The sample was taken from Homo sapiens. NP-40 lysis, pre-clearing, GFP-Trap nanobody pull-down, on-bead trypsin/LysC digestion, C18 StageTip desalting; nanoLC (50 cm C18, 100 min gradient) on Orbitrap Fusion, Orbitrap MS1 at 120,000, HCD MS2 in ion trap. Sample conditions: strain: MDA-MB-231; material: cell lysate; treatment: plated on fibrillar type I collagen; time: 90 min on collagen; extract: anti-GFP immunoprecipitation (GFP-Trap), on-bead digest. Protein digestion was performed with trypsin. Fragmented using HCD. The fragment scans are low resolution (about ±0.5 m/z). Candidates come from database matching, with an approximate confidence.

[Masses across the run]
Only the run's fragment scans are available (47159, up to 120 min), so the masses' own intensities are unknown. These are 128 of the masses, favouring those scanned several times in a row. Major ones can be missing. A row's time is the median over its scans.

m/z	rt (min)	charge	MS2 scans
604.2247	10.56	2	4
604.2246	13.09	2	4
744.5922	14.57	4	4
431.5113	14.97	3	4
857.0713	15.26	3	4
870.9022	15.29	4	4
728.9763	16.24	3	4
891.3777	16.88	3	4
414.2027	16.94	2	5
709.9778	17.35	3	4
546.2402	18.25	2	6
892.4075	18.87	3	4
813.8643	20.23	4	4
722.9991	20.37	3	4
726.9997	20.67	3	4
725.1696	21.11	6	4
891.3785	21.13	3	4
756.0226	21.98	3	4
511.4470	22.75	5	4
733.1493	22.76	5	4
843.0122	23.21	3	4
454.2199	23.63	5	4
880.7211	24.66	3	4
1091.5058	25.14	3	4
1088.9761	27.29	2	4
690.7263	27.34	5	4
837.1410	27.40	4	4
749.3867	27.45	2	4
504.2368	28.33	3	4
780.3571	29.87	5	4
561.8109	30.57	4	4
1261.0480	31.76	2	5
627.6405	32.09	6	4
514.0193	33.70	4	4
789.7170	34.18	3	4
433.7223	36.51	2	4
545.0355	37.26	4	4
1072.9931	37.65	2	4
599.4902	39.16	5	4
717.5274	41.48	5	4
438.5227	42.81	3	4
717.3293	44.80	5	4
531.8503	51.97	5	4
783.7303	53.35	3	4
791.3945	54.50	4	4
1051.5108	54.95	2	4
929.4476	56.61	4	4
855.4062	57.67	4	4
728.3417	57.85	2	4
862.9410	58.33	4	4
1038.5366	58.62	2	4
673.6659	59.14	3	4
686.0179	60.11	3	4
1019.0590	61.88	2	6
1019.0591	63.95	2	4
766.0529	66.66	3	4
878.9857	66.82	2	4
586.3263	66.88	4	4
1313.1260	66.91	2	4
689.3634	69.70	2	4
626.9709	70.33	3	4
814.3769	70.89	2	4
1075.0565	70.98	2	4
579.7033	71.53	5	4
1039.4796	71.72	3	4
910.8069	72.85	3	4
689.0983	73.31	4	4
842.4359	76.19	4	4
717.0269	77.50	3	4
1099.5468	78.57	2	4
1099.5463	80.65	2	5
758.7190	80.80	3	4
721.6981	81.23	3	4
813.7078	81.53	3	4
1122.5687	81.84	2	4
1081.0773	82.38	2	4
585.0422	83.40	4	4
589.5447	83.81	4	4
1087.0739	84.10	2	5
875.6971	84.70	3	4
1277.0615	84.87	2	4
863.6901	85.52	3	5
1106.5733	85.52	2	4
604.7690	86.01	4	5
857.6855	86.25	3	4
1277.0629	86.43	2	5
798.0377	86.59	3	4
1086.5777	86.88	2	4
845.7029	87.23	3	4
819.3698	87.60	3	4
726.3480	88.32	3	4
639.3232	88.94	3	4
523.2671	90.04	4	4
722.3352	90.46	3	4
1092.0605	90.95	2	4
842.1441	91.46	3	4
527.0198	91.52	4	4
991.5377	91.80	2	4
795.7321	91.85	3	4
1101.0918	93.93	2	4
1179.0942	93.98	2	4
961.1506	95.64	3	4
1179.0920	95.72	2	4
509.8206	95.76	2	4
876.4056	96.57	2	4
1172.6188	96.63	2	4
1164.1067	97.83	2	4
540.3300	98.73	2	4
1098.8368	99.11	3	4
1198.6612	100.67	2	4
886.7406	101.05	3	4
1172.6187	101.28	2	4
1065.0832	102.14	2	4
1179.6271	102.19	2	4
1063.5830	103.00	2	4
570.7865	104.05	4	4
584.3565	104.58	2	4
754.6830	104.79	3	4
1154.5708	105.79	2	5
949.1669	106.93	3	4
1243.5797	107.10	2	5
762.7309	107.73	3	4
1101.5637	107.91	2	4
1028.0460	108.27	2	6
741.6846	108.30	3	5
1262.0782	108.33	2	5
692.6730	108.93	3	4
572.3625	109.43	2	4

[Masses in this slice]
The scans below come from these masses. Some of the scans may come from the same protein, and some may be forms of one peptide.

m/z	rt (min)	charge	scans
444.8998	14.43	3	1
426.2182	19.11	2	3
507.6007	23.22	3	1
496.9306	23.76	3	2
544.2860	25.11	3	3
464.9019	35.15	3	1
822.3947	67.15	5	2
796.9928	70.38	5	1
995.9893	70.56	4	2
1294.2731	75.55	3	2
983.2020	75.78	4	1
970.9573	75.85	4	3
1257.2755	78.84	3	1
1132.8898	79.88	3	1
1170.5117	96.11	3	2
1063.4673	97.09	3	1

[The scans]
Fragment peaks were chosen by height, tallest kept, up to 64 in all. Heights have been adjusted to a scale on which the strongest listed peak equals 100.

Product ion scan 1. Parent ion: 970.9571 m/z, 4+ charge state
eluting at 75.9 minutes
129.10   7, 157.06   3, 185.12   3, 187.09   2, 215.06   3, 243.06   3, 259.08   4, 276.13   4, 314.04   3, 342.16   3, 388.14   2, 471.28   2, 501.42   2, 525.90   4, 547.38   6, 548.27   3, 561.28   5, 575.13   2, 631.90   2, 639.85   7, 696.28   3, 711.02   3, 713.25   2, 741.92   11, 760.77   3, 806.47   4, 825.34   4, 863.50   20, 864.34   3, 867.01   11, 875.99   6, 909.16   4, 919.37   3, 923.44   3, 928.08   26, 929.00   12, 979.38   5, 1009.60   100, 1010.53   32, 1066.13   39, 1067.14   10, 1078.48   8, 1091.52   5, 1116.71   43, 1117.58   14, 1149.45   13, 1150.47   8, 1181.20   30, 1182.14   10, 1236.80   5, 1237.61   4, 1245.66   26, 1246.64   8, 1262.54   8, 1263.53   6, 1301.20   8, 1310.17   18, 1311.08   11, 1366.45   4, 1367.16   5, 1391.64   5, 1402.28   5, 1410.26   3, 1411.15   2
Explained peaks: {"547.38": "y5+", "639.85": "y11++", "713.25": "y12++ +F", "741.92": "y13++ +G", "806.47": "y14++ +E", "863.50": "y15++ +N", "928.08": "y16++ +E", "1009.60": "y17++ +Y", "1066.13": "y18++ +I", "1116.71": "y19++ +T", "1181.20": "y20++ +E", "1310.17": "y22++ +EE", "1402.28": "y24++ +AL", "276.13": "b2+ +FK", "561.28": "b5+ +VGE", "979.38": "b9+", "1149.45": "b11+ +VA", "1262.54": "b12+ +L", "631.90": "b12++", "1391.64": "b13+ +E", "696.28": "b13++", "760.77": "b14++ +E", "875.99": "b16++ +ET", "157.06": "y1-H2O+", "259.08": "b2-NH3+", "867.01": "b16-H2O++", "1150.47": "b11+ M+1", "1263.53": "b12+ M+1"}
Match: FKVGESSEDVALEEETIYENEGFRPYAEDTLSAR
Assignment confidence: 99%

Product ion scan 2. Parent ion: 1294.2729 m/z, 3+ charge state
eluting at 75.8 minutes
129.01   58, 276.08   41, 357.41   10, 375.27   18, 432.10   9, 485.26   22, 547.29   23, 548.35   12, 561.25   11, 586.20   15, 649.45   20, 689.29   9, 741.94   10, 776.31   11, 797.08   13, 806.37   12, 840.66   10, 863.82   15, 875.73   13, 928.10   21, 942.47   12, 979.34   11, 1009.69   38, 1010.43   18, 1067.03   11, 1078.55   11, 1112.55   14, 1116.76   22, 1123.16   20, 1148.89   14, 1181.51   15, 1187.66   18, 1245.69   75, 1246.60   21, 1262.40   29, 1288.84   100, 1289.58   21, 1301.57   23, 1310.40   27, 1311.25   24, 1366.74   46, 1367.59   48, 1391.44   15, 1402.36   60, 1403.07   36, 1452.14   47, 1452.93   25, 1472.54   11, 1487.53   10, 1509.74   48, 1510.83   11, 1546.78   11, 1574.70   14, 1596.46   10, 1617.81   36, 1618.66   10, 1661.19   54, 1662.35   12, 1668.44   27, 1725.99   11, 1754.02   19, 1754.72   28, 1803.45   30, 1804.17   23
Same neutral mass as scan 1, at another charge and at about the same time. Shared peaks include scan 1's y13++, y14++, y16++, y17++, y19++, y20++, y22++ and y24++.
Explained peaks: {"547.29": "y5+", "741.94": "y13++", "806.37": "y14++ +E", "928.10": "y16++ +EN", "1009.69": "y17++ +Y", "1116.76": "y19++ +TI", "1181.51": "y20++ +E", "1245.69": "y21++ +E", "1310.40": "y22++ +E", "1366.74": "y23++ +L", "1402.36": "y24++ +A", "1452.14": "y25++ +V", "1661.19": "y29++", "1754.02": "y31++ +GE", "1803.45": "y32++ +V", "276.08": "b2+ +FK", "375.27": "b3+ +V", "432.10": "b4+ +G", "561.25": "b5+ +E", "979.34": "b9+", "1262.40": "b12+ +VAL", "1391.44": "b13+ +E", "875.73": "b16++ +EET", "1078.55": "b19++ or b10+"}
Match: FKVGESSEDVALEEETIYENEGFRPYAEDTLSAR
Assignment confidence: 99%

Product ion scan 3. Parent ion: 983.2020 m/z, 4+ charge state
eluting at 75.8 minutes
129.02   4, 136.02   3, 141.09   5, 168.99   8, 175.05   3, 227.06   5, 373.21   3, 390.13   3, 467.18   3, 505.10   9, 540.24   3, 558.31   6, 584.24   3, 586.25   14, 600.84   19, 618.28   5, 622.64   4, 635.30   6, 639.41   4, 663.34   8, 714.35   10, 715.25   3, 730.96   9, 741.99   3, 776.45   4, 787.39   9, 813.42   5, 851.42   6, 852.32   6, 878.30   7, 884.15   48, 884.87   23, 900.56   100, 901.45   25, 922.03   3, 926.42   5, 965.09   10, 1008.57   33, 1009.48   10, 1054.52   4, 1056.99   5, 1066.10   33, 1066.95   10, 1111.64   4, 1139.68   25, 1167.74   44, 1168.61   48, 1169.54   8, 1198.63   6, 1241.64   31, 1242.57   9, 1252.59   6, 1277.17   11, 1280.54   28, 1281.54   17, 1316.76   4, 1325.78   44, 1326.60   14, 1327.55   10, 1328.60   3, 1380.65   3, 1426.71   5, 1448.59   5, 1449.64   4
Explained peaks: {"175.05": "y1+ +R", "558.31": "y10++", "730.96": "y13++ +SEE", "787.39": "y14++ +L", "965.09": "y17++ +EPE", "1008.57": "y18++ +S", "1139.68": "y20++ +FD", "1241.64": "y22++ +FG", "1277.17": "y23++ +A", "1325.78": "y24++ +P", "884.15": "y24+++", "922.03": "y25+++ +I", "663.34": "b5+", "584.24": "b9++", "1280.54": "b10+ +I", "1448.59": "b12+ +PA", "1316.76": "y24-H2O++", "635.30": "a5+", "900.56": "b15++ or y16++", "1066.10": "y19++ or b18++", "1167.74": "b9+ or y21++", "136.02": "imm. Y", "1281.54": "b10+ M+1", "1449.64": "b12+ M+1"}
Match: LKYEEPEYDIPAFGFDSEPELSEEPVEDRASGER
Assignment confidence: 99%

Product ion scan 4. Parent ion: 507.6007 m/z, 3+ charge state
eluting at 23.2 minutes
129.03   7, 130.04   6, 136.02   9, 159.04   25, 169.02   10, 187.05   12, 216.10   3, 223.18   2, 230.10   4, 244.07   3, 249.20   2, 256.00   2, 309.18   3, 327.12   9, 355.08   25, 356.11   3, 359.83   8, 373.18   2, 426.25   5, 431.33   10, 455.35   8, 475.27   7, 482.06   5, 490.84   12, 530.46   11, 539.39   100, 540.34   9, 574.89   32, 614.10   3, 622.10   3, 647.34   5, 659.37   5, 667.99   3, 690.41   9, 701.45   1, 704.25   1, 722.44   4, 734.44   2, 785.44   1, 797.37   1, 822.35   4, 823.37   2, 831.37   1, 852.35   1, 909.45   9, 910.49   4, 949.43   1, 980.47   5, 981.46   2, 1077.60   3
Explained peaks: {"431.33": "y3+ +KRK", "216.10": "y3++", "659.37": "y5+ +ID", "822.35": "y6+ +Y", "909.45": "y7+ +S", "455.35": "y7++", "980.47": "y8+ +A", "490.84": "y8++", "1077.60": "y9+ +P", "539.39": "y9++", "359.83": "y9+++", "574.89": "y10++ +A", "667.99": "y11++ +W", "187.05": "b2+ +EG", "373.18": "b3+ +W", "129.03": "y1-H2O+", "530.46": "y9-H2O++", "169.02": "b2-H2O+", "355.08": "b3-H2O+", "136.02": "imm. Y", "159.04": "imm. W", "356.11": "b3-H2O+ M+1", "823.37": "y6+ M+1", "910.49": "y7+ M+1", "981.46": "y8+ M+1"}
Match: EGWAPASYIDKRK
Assignment confidence: 99%

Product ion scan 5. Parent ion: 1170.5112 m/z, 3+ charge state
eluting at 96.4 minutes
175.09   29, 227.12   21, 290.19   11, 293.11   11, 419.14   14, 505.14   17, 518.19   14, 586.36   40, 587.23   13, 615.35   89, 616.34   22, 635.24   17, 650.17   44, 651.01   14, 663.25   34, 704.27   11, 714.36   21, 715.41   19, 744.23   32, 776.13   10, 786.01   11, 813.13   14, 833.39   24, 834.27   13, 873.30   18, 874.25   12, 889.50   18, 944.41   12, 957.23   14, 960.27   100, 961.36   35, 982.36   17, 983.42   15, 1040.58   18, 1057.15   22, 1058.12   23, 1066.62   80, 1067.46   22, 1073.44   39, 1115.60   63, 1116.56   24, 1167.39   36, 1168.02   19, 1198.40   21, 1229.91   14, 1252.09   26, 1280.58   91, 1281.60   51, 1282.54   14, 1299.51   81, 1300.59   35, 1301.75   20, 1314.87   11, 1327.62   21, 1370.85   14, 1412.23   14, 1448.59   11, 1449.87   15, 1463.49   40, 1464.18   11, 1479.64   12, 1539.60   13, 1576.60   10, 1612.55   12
Against scan 3, the neutral mass is about 420.27 Da lighter. Recurring here: scan 3's b5+, b10+, b12+ and y1+. Shifted by that mass, divided by the ion's charge: scan 3's y24++ to 1115.60 (y19++ here).
Explained peaks: {"175.09": "y1+ +R", "290.19": "y2+ +D", "419.14": "y3+ +E", "518.19": "y4+ +V", "615.35": "y5+ +P", "744.23": "y6+ +E", "873.30": "y7+ +E", "960.27": "y8+ +S", "1073.44": "y9+ +L", "1299.51": "y11+ +PE", "650.17": "y11++", "1115.60": "y19++", "1229.91": "y21++ +DI", "663.25": "b5+", "1167.39": "b9+", "1280.58": "b10+ +I", "1448.59": "b12+ +PA", "1612.55": "y14-H3PO4+", "982.36": "y17-H3PO4++", "1479.64": "y25-H2O++", "1057.15": "b18-H3PO4++", "635.24": "a5+", "1066.62": "y19-H3PO4++ or y18++", "616.34": "y5+ M+1", "874.25": "y7+ M+1", "961.36": "y8+ M+1", "1281.60": "b10+ M+1", "1300.59": "y11+ M+1"}
Match: LKYEEPEYDIPAFGFDS(ph)EPELSEEPVEDR
Assignment confidence: 90%

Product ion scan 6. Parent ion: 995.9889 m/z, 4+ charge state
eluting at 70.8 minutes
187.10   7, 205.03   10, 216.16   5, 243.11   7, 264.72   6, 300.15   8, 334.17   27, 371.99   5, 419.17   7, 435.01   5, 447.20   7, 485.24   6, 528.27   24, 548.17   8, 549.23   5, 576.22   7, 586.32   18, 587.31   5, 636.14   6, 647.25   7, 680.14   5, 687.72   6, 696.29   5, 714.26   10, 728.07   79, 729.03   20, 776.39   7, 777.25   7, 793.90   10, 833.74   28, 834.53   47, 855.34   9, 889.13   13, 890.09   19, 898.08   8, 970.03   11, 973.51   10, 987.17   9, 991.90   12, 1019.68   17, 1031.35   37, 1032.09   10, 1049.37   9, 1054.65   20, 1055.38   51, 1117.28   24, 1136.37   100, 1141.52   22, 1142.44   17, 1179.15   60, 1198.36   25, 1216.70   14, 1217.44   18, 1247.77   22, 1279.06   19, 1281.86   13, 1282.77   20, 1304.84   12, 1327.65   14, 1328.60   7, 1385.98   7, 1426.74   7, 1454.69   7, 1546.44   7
Explained peaks: {"216.16": "y4++", "528.27": "y5+ +P", "264.72": "y5++", "1454.69": "y14+", "833.74": "y16++ +PD", "898.08": "y17++ +Q", "1019.68": "y19++ +NE", "680.14": "y19+++", "1141.52": "y21++ +DE", "1247.77": "y23++ +VL", "1385.98": "y25++ +YL", "970.03": "y26+++ +H", "1546.44": "y28++ +PS", "1031.35": "y28+++", "1136.37": "y31+++ +GWA", "1179.15": "y32+++ +E", "1216.70": "y33+++ +L", "205.03": "b2+ +FG", "334.17": "b3+ +E", "447.20": "b4+ +L", "576.22": "b5+ +E", "890.09": "b8+ +GWA", "987.17": "b9+ +P", "687.72": "b12++ +SHY", "793.90": "b14++ +LV", "419.17": "a4+", "548.17": "a5+", "728.07": "y7+ or y14++"}
Match: FGELEGWAPSHYLVLDENEQPDPSGKELDTVPAKGR
Assignment confidence: 99%

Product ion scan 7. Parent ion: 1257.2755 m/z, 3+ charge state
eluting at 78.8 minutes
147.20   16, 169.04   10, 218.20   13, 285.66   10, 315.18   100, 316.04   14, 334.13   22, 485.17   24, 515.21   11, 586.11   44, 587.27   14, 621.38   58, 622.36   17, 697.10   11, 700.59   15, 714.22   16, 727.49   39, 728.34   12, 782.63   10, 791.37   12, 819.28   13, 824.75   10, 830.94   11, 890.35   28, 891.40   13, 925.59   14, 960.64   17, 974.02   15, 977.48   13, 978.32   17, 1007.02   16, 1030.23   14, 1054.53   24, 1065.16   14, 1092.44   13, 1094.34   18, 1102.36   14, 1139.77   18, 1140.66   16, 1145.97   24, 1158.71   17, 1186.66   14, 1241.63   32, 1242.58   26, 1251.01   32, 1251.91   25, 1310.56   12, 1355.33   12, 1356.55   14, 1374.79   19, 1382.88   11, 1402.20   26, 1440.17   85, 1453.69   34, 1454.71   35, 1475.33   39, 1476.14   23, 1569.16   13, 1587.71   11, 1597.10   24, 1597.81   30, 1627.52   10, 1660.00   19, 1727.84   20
Explained peaks: {"147.20": "y1+ +K", "218.20": "y2+ +A", "315.18": "y3+ +P", "515.21": "y5+ +TV", "1241.63": "y12+", "621.38": "y12++", "1453.69": "y14+ +PD", "727.49": "y14++", "977.48": "y18++", "1440.17": "y26++", "1475.33": "y27++ +A", "1597.10": "y29++ +GW", "1065.16": "y29+++", "334.13": "b3+ +FGE", "819.28": "b7+", "890.35": "b8+ +A", "1094.34": "b19++", "1627.52": "b29++", "1587.71": "y29-H2O++", "791.37": "a7+ or y15++", "891.40": "b8+ M+1", "1242.58": "y12+ M+1", "1454.71": "y14+ M+1"}
Match: FGELEGWAPSHYLVLDENEQPDPSGKELDTVPAK as its M+2 isotope
Assignment confidence: 85%
Lower-ranked matches: FGELEGWAPSHYLVLDEN(deam)EQPDPSGKELDTVPAK as its M+1 isotope - 5%
The extra dalton could be deamidation or an isotope peak.

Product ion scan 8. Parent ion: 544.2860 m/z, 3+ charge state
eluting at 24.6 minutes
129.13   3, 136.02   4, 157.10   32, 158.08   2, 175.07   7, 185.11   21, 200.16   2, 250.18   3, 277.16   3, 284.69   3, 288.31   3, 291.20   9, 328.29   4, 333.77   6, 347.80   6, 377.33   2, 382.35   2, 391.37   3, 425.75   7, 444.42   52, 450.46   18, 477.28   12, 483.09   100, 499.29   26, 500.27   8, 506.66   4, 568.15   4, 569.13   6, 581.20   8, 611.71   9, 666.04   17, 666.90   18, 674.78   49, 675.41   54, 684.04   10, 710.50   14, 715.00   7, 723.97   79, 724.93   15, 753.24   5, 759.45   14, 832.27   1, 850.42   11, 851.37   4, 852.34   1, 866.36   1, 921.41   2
Explained peaks: {"175.07": "y1+ +R", "288.31": "y2+ +L", "499.29": "y4+ +PN", "250.18": "y4++", "666.04": "y5+ +S(ph)", "333.77": "y5++", "753.24": "y6+ +S", "866.36": "y7+ +I", "611.71": "y10++ +RAQ", "675.41": "y11++ +Q", "723.97": "y12++ +P", "759.45": "y13++ +A", "506.66": "y13+++", "185.11": "b2+ +IA", "568.15": "y5-H3PO4+", "284.69": "y5-H3PO4++", "328.29": "y6-H3PO4++", "715.00": "y12-H2O++", "710.50": "y13-H3PO4++", "157.10": "a2+ or y1-H2O+", "450.46": "y12-H3PO4+++ or y11+++", "483.09": "y12+++ or b9++", "500.27": "y4+ M+1"}
Match: IAPQRAQISS(ph)PNLR
Assignment confidence: 98%

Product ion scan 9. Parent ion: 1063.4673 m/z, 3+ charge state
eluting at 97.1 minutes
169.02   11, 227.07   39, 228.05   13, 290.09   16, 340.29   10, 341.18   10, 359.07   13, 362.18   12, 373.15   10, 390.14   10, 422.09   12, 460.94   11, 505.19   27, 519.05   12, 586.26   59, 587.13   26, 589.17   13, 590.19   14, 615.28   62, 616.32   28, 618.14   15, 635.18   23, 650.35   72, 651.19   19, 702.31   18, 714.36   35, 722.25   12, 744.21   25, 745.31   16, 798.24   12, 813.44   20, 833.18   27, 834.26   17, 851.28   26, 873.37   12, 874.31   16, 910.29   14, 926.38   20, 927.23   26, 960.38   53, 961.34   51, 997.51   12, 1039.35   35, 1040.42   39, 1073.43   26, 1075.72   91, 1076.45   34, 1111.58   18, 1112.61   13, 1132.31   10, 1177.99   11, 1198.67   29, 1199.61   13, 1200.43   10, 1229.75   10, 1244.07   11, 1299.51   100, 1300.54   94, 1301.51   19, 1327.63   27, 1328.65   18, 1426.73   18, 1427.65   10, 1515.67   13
Relative to scan 5, this peptide measures about 321.13 Da lighter. Recurring here: that scan's y2+, y5+, y6+, y7+, y8+, y9+, y11+ and y11++.
Explained peaks: {"290.09": "y2+ +DR", "615.28": "y5+ +PVE", "744.21": "y6+ +E", "873.37": "y7+ +E", "960.38": "y8+ +S", "1073.43": "y9+ +L", "1299.51": "y11+ +PE", "650.35": "y11++", "1515.67": "y13+ +SE", "1075.72": "y19++", "1132.31": "y20++ +I", "422.09": "b3+ +YEE", "519.05": "b4+ +P", "926.38": "b7+ +EYD", "1039.35": "b8+ +I", "616.32": "y5+ M+1", "745.31": "y6+ M+1", "1300.54": "y11+ M+1"}
Match: YEEPEYDIPAFGFDSEPELSEEPVEDR
Assignment confidence: 99%

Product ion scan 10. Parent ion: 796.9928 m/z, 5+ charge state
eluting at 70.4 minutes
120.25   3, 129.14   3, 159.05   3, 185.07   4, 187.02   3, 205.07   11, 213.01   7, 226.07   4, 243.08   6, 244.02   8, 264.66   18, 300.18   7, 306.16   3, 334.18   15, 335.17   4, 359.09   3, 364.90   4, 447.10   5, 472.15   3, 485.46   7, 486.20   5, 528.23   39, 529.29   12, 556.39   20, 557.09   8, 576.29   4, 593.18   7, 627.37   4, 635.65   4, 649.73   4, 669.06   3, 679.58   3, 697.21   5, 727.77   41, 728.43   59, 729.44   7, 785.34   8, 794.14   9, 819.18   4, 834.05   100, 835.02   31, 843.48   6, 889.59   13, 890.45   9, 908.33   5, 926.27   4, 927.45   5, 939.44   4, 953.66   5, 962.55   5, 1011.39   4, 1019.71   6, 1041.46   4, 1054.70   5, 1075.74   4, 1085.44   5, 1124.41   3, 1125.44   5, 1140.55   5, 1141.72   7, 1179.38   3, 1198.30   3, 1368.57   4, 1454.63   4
The same neutral mass as scan 6, at another charge and at about the same time. Shared peaks include scan 6's b4+, b5+, b14++, y5+, y5++, y16++, y19++ and y21++.
Explained peaks: {"528.23": "y5+", "264.66": "y5++", "627.37": "y6+ +V", "728.43": "y7+ +T", "364.90": "y7++", "843.48": "y8+ +D", "727.77": "y14++", "834.05": "y16++ +PD", "962.55": "y18++ +EQ", "1019.71": "y19++ +N", "1141.72": "y21++ +DE", "205.07": "b2+ +FG", "334.18": "b3+ +E", "447.10": "b4+ +L", "576.29": "b5+ +E", "794.14": "b14++", "187.02": "b2-H2O+", "306.16": "a3+", "159.05": "imm. W", "529.29": "y5+ M+1", "729.44": "y7+ M+1"}
Match: FGELEGWAPSHYLVLDENEQPDPSGKELDTVPAKGR
Assignment confidence: 99%

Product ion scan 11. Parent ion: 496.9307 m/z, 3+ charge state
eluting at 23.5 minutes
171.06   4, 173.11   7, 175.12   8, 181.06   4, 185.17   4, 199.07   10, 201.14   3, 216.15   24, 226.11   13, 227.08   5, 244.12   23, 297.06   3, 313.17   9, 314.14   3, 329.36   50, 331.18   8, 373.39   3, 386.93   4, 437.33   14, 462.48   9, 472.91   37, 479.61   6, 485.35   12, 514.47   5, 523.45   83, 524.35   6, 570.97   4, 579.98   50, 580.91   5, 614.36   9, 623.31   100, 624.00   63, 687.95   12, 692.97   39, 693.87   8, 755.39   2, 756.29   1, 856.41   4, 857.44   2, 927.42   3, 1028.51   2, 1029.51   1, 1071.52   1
Explained peaks: {"175.12": "y1+ +R", "329.36": "y6++", "437.33": "y8++ +TD", "472.91": "y9++ +A", "523.45": "y10++ +T", "623.31": "y12++ +SL", "687.95": "y13++ +E", "244.12": "b2+ +NE", "755.39": "y7-NH3+", "856.41": "y8-NH3+", "927.42": "y9-NH3+", "1028.51": "y10-NH3+", "514.47": "y10-H2O++", "614.36": "y12-H2O++", "226.11": "b2-H2O+", "216.15": "a2+", "313.17": "b3-H2O+ or y3-H2O+", "331.18": "y3+ or b3+", "579.98": "y11++ or b11++", "756.29": "y7-NH3+ M+1", "857.44": "y8-NH3+ M+1", "1029.51": "y10-NH3+ M+1"}
Match: NESLTATDGLRGVR
Assignment confidence: 99%

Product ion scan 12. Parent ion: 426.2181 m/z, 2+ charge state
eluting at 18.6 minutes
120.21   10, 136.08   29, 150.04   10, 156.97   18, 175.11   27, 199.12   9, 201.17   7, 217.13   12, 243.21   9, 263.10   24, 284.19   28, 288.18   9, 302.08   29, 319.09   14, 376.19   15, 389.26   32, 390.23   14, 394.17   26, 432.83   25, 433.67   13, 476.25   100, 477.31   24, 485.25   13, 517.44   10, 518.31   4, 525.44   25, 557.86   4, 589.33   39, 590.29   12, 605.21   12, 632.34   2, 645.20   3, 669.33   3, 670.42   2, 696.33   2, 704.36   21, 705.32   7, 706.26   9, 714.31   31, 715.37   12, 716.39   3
Explained peaks: {"175.11": "y1+ +R", "288.18": "y2+ +L", "389.26": "y3+ +T", "476.25": "y4+ +S", "589.33": "y5+ +I", "704.36": "y6+ +D", "263.10": "b2+ +M(ox)D", "376.19": "b3+ +I", "477.31": "y4+ M+1", "590.29": "y5+ M+1", "705.32": "y6+ M+1"}
Match: M(ox)DISTLR
Assignment confidence: 99%

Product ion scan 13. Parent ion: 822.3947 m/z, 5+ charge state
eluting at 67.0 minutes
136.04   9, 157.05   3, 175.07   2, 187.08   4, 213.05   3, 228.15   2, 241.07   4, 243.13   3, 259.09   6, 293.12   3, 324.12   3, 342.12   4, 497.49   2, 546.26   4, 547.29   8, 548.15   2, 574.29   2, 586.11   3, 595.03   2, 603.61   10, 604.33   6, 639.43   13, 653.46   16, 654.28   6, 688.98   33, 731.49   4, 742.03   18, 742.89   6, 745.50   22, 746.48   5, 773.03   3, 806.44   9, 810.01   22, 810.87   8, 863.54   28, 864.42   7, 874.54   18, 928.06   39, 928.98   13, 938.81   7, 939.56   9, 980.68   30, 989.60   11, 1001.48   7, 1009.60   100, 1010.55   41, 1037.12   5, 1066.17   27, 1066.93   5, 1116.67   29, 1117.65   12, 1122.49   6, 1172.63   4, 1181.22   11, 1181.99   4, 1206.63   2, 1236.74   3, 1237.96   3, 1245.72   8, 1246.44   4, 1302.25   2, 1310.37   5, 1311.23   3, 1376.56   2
Against scan 1, this peptide measures about 227.14 Da heavier. The peaks in common include scan 1's y14++, y15++, y16++, y17++, y18++, y19++, y20++ and y22++. Shifted by that mass, divided by the ion's charge: scan 1's b9+ to 1206.63 (b11+ here), b11+ to 1376.56 (b13+ here), b12++ to 745.50 (b14++ here), b13++ to 810.01 (b15++ here), b14++ to 874.54 (b16++ here).
Explained peaks: {"175.07": "y1+ +R", "547.29": "y5+", "1122.49": "y10+", "742.03": "y13++ +GFR", "806.44": "y14++ +E", "863.54": "y15++ +N", "928.06": "y16++ +E", "1009.60": "y17++ +Y", "1066.17": "y18++ +I", "1116.67": "y19++ +T", "1181.22": "y20++ +E", "1245.72": "y21++ +E", "1310.37": "y22++ +E", "546.26": "b10++", "1206.63": "b11+ +D", "603.61": "b11++", "653.46": "b12++ +V", "1376.56": "b13+ +A", "688.98": "b13++", "745.50": "b14++ +L", "810.01": "b15++ +E", "874.54": "b16++ +E", "989.60": "b18++ +ET", "157.05": "y1-H2O+", "980.68": "b18-H2O++", "1037.12": "b19-H2O++", "136.04": "imm. Y", "548.15": "y5+ M+1"}
Match: ARFKVGESSEDVALEEETIYENEGFRPYAEDTLSAR
Assignment confidence: 99%

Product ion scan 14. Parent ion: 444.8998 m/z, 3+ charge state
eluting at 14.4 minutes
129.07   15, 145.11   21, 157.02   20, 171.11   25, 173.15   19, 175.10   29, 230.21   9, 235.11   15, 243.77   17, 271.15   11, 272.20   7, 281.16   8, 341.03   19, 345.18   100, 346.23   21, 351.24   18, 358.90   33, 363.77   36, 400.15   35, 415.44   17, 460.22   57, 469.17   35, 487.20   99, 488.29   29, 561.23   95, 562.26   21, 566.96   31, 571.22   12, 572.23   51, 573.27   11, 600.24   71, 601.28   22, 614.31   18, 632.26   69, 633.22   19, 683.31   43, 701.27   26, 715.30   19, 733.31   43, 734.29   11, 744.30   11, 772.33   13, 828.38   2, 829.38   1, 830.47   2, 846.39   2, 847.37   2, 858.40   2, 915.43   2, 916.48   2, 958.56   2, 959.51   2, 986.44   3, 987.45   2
Explained peaks: {"175.10": "y1+ +R", "345.18": "y3+ +GL", "173.15": "y3++", "460.22": "y4+ +D", "561.23": "y5+ +T", "281.16": "y5++", "632.26": "y6+ +A", "733.31": "y7+ +T", "846.39": "y8+ +L", "400.15": "b3+ +RNE", "487.20": "b4+ +S", "600.24": "b5+ +L", "701.27": "b6+ +T", "351.24": "b6++", "772.33": "b7+ +A", "157.02": "y1-H2O+", "614.31": "y6-H2O+", "715.30": "y7-H2O+", "828.38": "y8-H2O+", "915.43": "y9-H2O+", "469.17": "b4-H2O+", "683.31": "b6-H2O+", "129.07": "a1+", "572.23": "a5+", "271.15": "b2+ or y2-NH3+", "571.22": "b11-NH3++ or b11-H2O++", "488.29": "b4+ M+1", "562.26": "y5+ M+1", "601.28": "b5+ M+1", "633.22": "y6+ M+1", "734.29": "y7+ M+1", "829.38": "y8-H2O+ M+1", "847.37": "y8+ M+1", "916.48": "y9-H2O+ M+1"}
Match: RNESLTATDGLR
Assignment confidence: 99%

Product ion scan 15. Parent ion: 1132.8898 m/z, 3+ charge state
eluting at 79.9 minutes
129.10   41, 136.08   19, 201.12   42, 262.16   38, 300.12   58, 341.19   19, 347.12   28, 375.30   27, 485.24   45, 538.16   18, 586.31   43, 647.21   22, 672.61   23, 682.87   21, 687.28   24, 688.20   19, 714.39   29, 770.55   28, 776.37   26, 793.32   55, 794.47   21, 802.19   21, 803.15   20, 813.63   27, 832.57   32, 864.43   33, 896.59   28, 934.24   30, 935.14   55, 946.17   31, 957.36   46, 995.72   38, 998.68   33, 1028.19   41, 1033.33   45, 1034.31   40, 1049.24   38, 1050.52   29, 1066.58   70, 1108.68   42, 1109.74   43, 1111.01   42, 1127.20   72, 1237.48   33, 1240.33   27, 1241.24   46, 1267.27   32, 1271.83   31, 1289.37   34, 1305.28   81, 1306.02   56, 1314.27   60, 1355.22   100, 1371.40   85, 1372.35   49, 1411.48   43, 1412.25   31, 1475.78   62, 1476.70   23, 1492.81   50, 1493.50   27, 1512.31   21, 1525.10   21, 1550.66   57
Explained peaks: {"262.16": "y2+ +DK", "375.30": "y3+ +I", "538.16": "y4+ +Y", "793.32": "y7+ +PAS", "864.43": "y8+ +A", "1050.52": "y9+ +W", "682.87": "y12++ +KEG", "1493.50": "y13+ +E", "1550.66": "y14+ +G", "832.57": "y15++ +I", "896.59": "y16++ +Q", "946.17": "y17++ +V", "1314.27": "y23++", "1371.40": "y24++ +N", "957.36": "y25+++ +K", "1492.81": "y26++ +D", "995.72": "y26+++", "1033.33": "y27+++ +I", "201.12": "b2+ +AE", "300.12": "b3+ +V", "770.55": "b7+", "672.61": "b12++", "1267.27": "b22++", "129.10": "y1-H2O+", "776.37": "y7-NH3+ or y14++", "1127.20": "precursor-H2O+++", "136.08": "imm. Y", "794.47": "y7+ M+1"}
Match: AEVIDKNSGGWWYVQIGEKEGWAPASYIDK
Assignment confidence: 99%

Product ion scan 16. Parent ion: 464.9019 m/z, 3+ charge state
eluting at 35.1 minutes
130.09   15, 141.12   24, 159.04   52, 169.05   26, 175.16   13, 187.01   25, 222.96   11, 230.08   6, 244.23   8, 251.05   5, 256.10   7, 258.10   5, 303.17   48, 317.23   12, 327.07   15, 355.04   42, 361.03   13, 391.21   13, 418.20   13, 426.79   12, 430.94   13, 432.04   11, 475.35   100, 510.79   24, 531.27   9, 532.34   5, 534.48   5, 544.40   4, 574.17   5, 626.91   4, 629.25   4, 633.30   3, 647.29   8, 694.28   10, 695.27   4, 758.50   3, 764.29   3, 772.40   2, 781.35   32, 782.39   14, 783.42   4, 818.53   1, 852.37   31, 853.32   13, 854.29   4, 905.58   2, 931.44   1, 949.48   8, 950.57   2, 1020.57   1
Against scan 4, the neutral mass is about 128.10 Da lighter. Shared peaks include that scan's b2+. Shifted by that mass, divided by the ion's charge: that scan's y3+ to 303.17 (y2+ here), y5+ to 531.27 (y4+ here), y6+ to 694.28 (y5+ here), y7+ to 781.35 (y6+ here), y7++ to 391.21 (y6++ here).
Explained peaks: {"175.16": "y1+ +R", "303.17": "y2+ +K", "418.20": "y3+ +D", "531.27": "y4+ +I", "694.28": "y5+ +Y", "781.35": "y6+ +S", "391.21": "y6++", "852.37": "y7+ +A", "426.79": "y7++", "949.48": "y8+ +P", "475.35": "y8++", "317.23": "y8+++", "1020.57": "y9+ +A", "510.79": "y9++", "187.01": "b2+ +EG", "931.44": "y8-H2O+", "169.05": "b2-H2O+", "355.04": "b3-H2O+", "159.04": "imm. W", "695.27": "y5+ M+1", "782.39": "y6+ M+1", "853.32": "y7+ M+1", "950.57": "y8+ M+1"}
Match: EGWAPASYIDKR
Assignment confidence: 99%

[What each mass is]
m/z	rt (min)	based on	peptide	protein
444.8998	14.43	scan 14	RNESLTATDGLR	SH3PXD2A
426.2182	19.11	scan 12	M(ox)DISTLR	SH3PXD2A
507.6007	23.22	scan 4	EGWAPASYIDKRK	SH3PXD2A
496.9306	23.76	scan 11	NESLTATDGLRGVR	SH3PXD2A
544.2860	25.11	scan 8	IAPQRAQISS(ph)PNLR	SH3PXD2A
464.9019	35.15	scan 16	EGWAPASYIDKR	SH3PXD2A
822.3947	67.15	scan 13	ARFKVGESSEDVALEEETIYENEGFRPYAEDTLSAR	SH3PXD2A
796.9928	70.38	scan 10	FGELEGWAPSHYLVLDENEQPDPSGKELDTVPAKGR	SH3PXD2A
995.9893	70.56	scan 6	FGELEGWAPSHYLVLDENEQPDPSGKELDTVPAKGR	SH3PXD2A
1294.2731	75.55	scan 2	FKVGESSEDVALEEETIYENEGFRPYAEDTLSAR	SH3PXD2A
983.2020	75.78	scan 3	LKYEEPEYDIPAFGFDSEPELSEEPVEDRASGER	SH3PXD2A
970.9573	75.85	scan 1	FKVGESSEDVALEEETIYENEGFRPYAEDTLSAR	SH3PXD2A
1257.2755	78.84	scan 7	FGELEGWAPSHYLVLDENEQPDPSGKELDTVPAK as its M+2 isotope	SH3PXD2A
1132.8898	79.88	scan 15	AEVIDKNSGGWWYVQIGEKEGWAPASYIDK	SH3PXD2A
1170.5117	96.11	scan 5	LKYEEPEYDIPAFGFDS(ph)EPELSEEPVEDR	SH3PXD2A
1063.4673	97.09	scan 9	YEEPEYDIPAFGFDSEPELSEEPVEDR	SH3PXD2A

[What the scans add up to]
- Scans 1, 2, 3, 4, 5, 6, 7, 8, 9, 10, 11, 12, 13, 14, 15 and 16: 14 peptides of SH3 and PX domain-containing protein 2A (SH3PXD2A, Q5TCZ1). These scans cover residues 412-425, 475-506, 551-584, 601-636, 773-779, 882-917 and 999-1013 of its 1133 residues.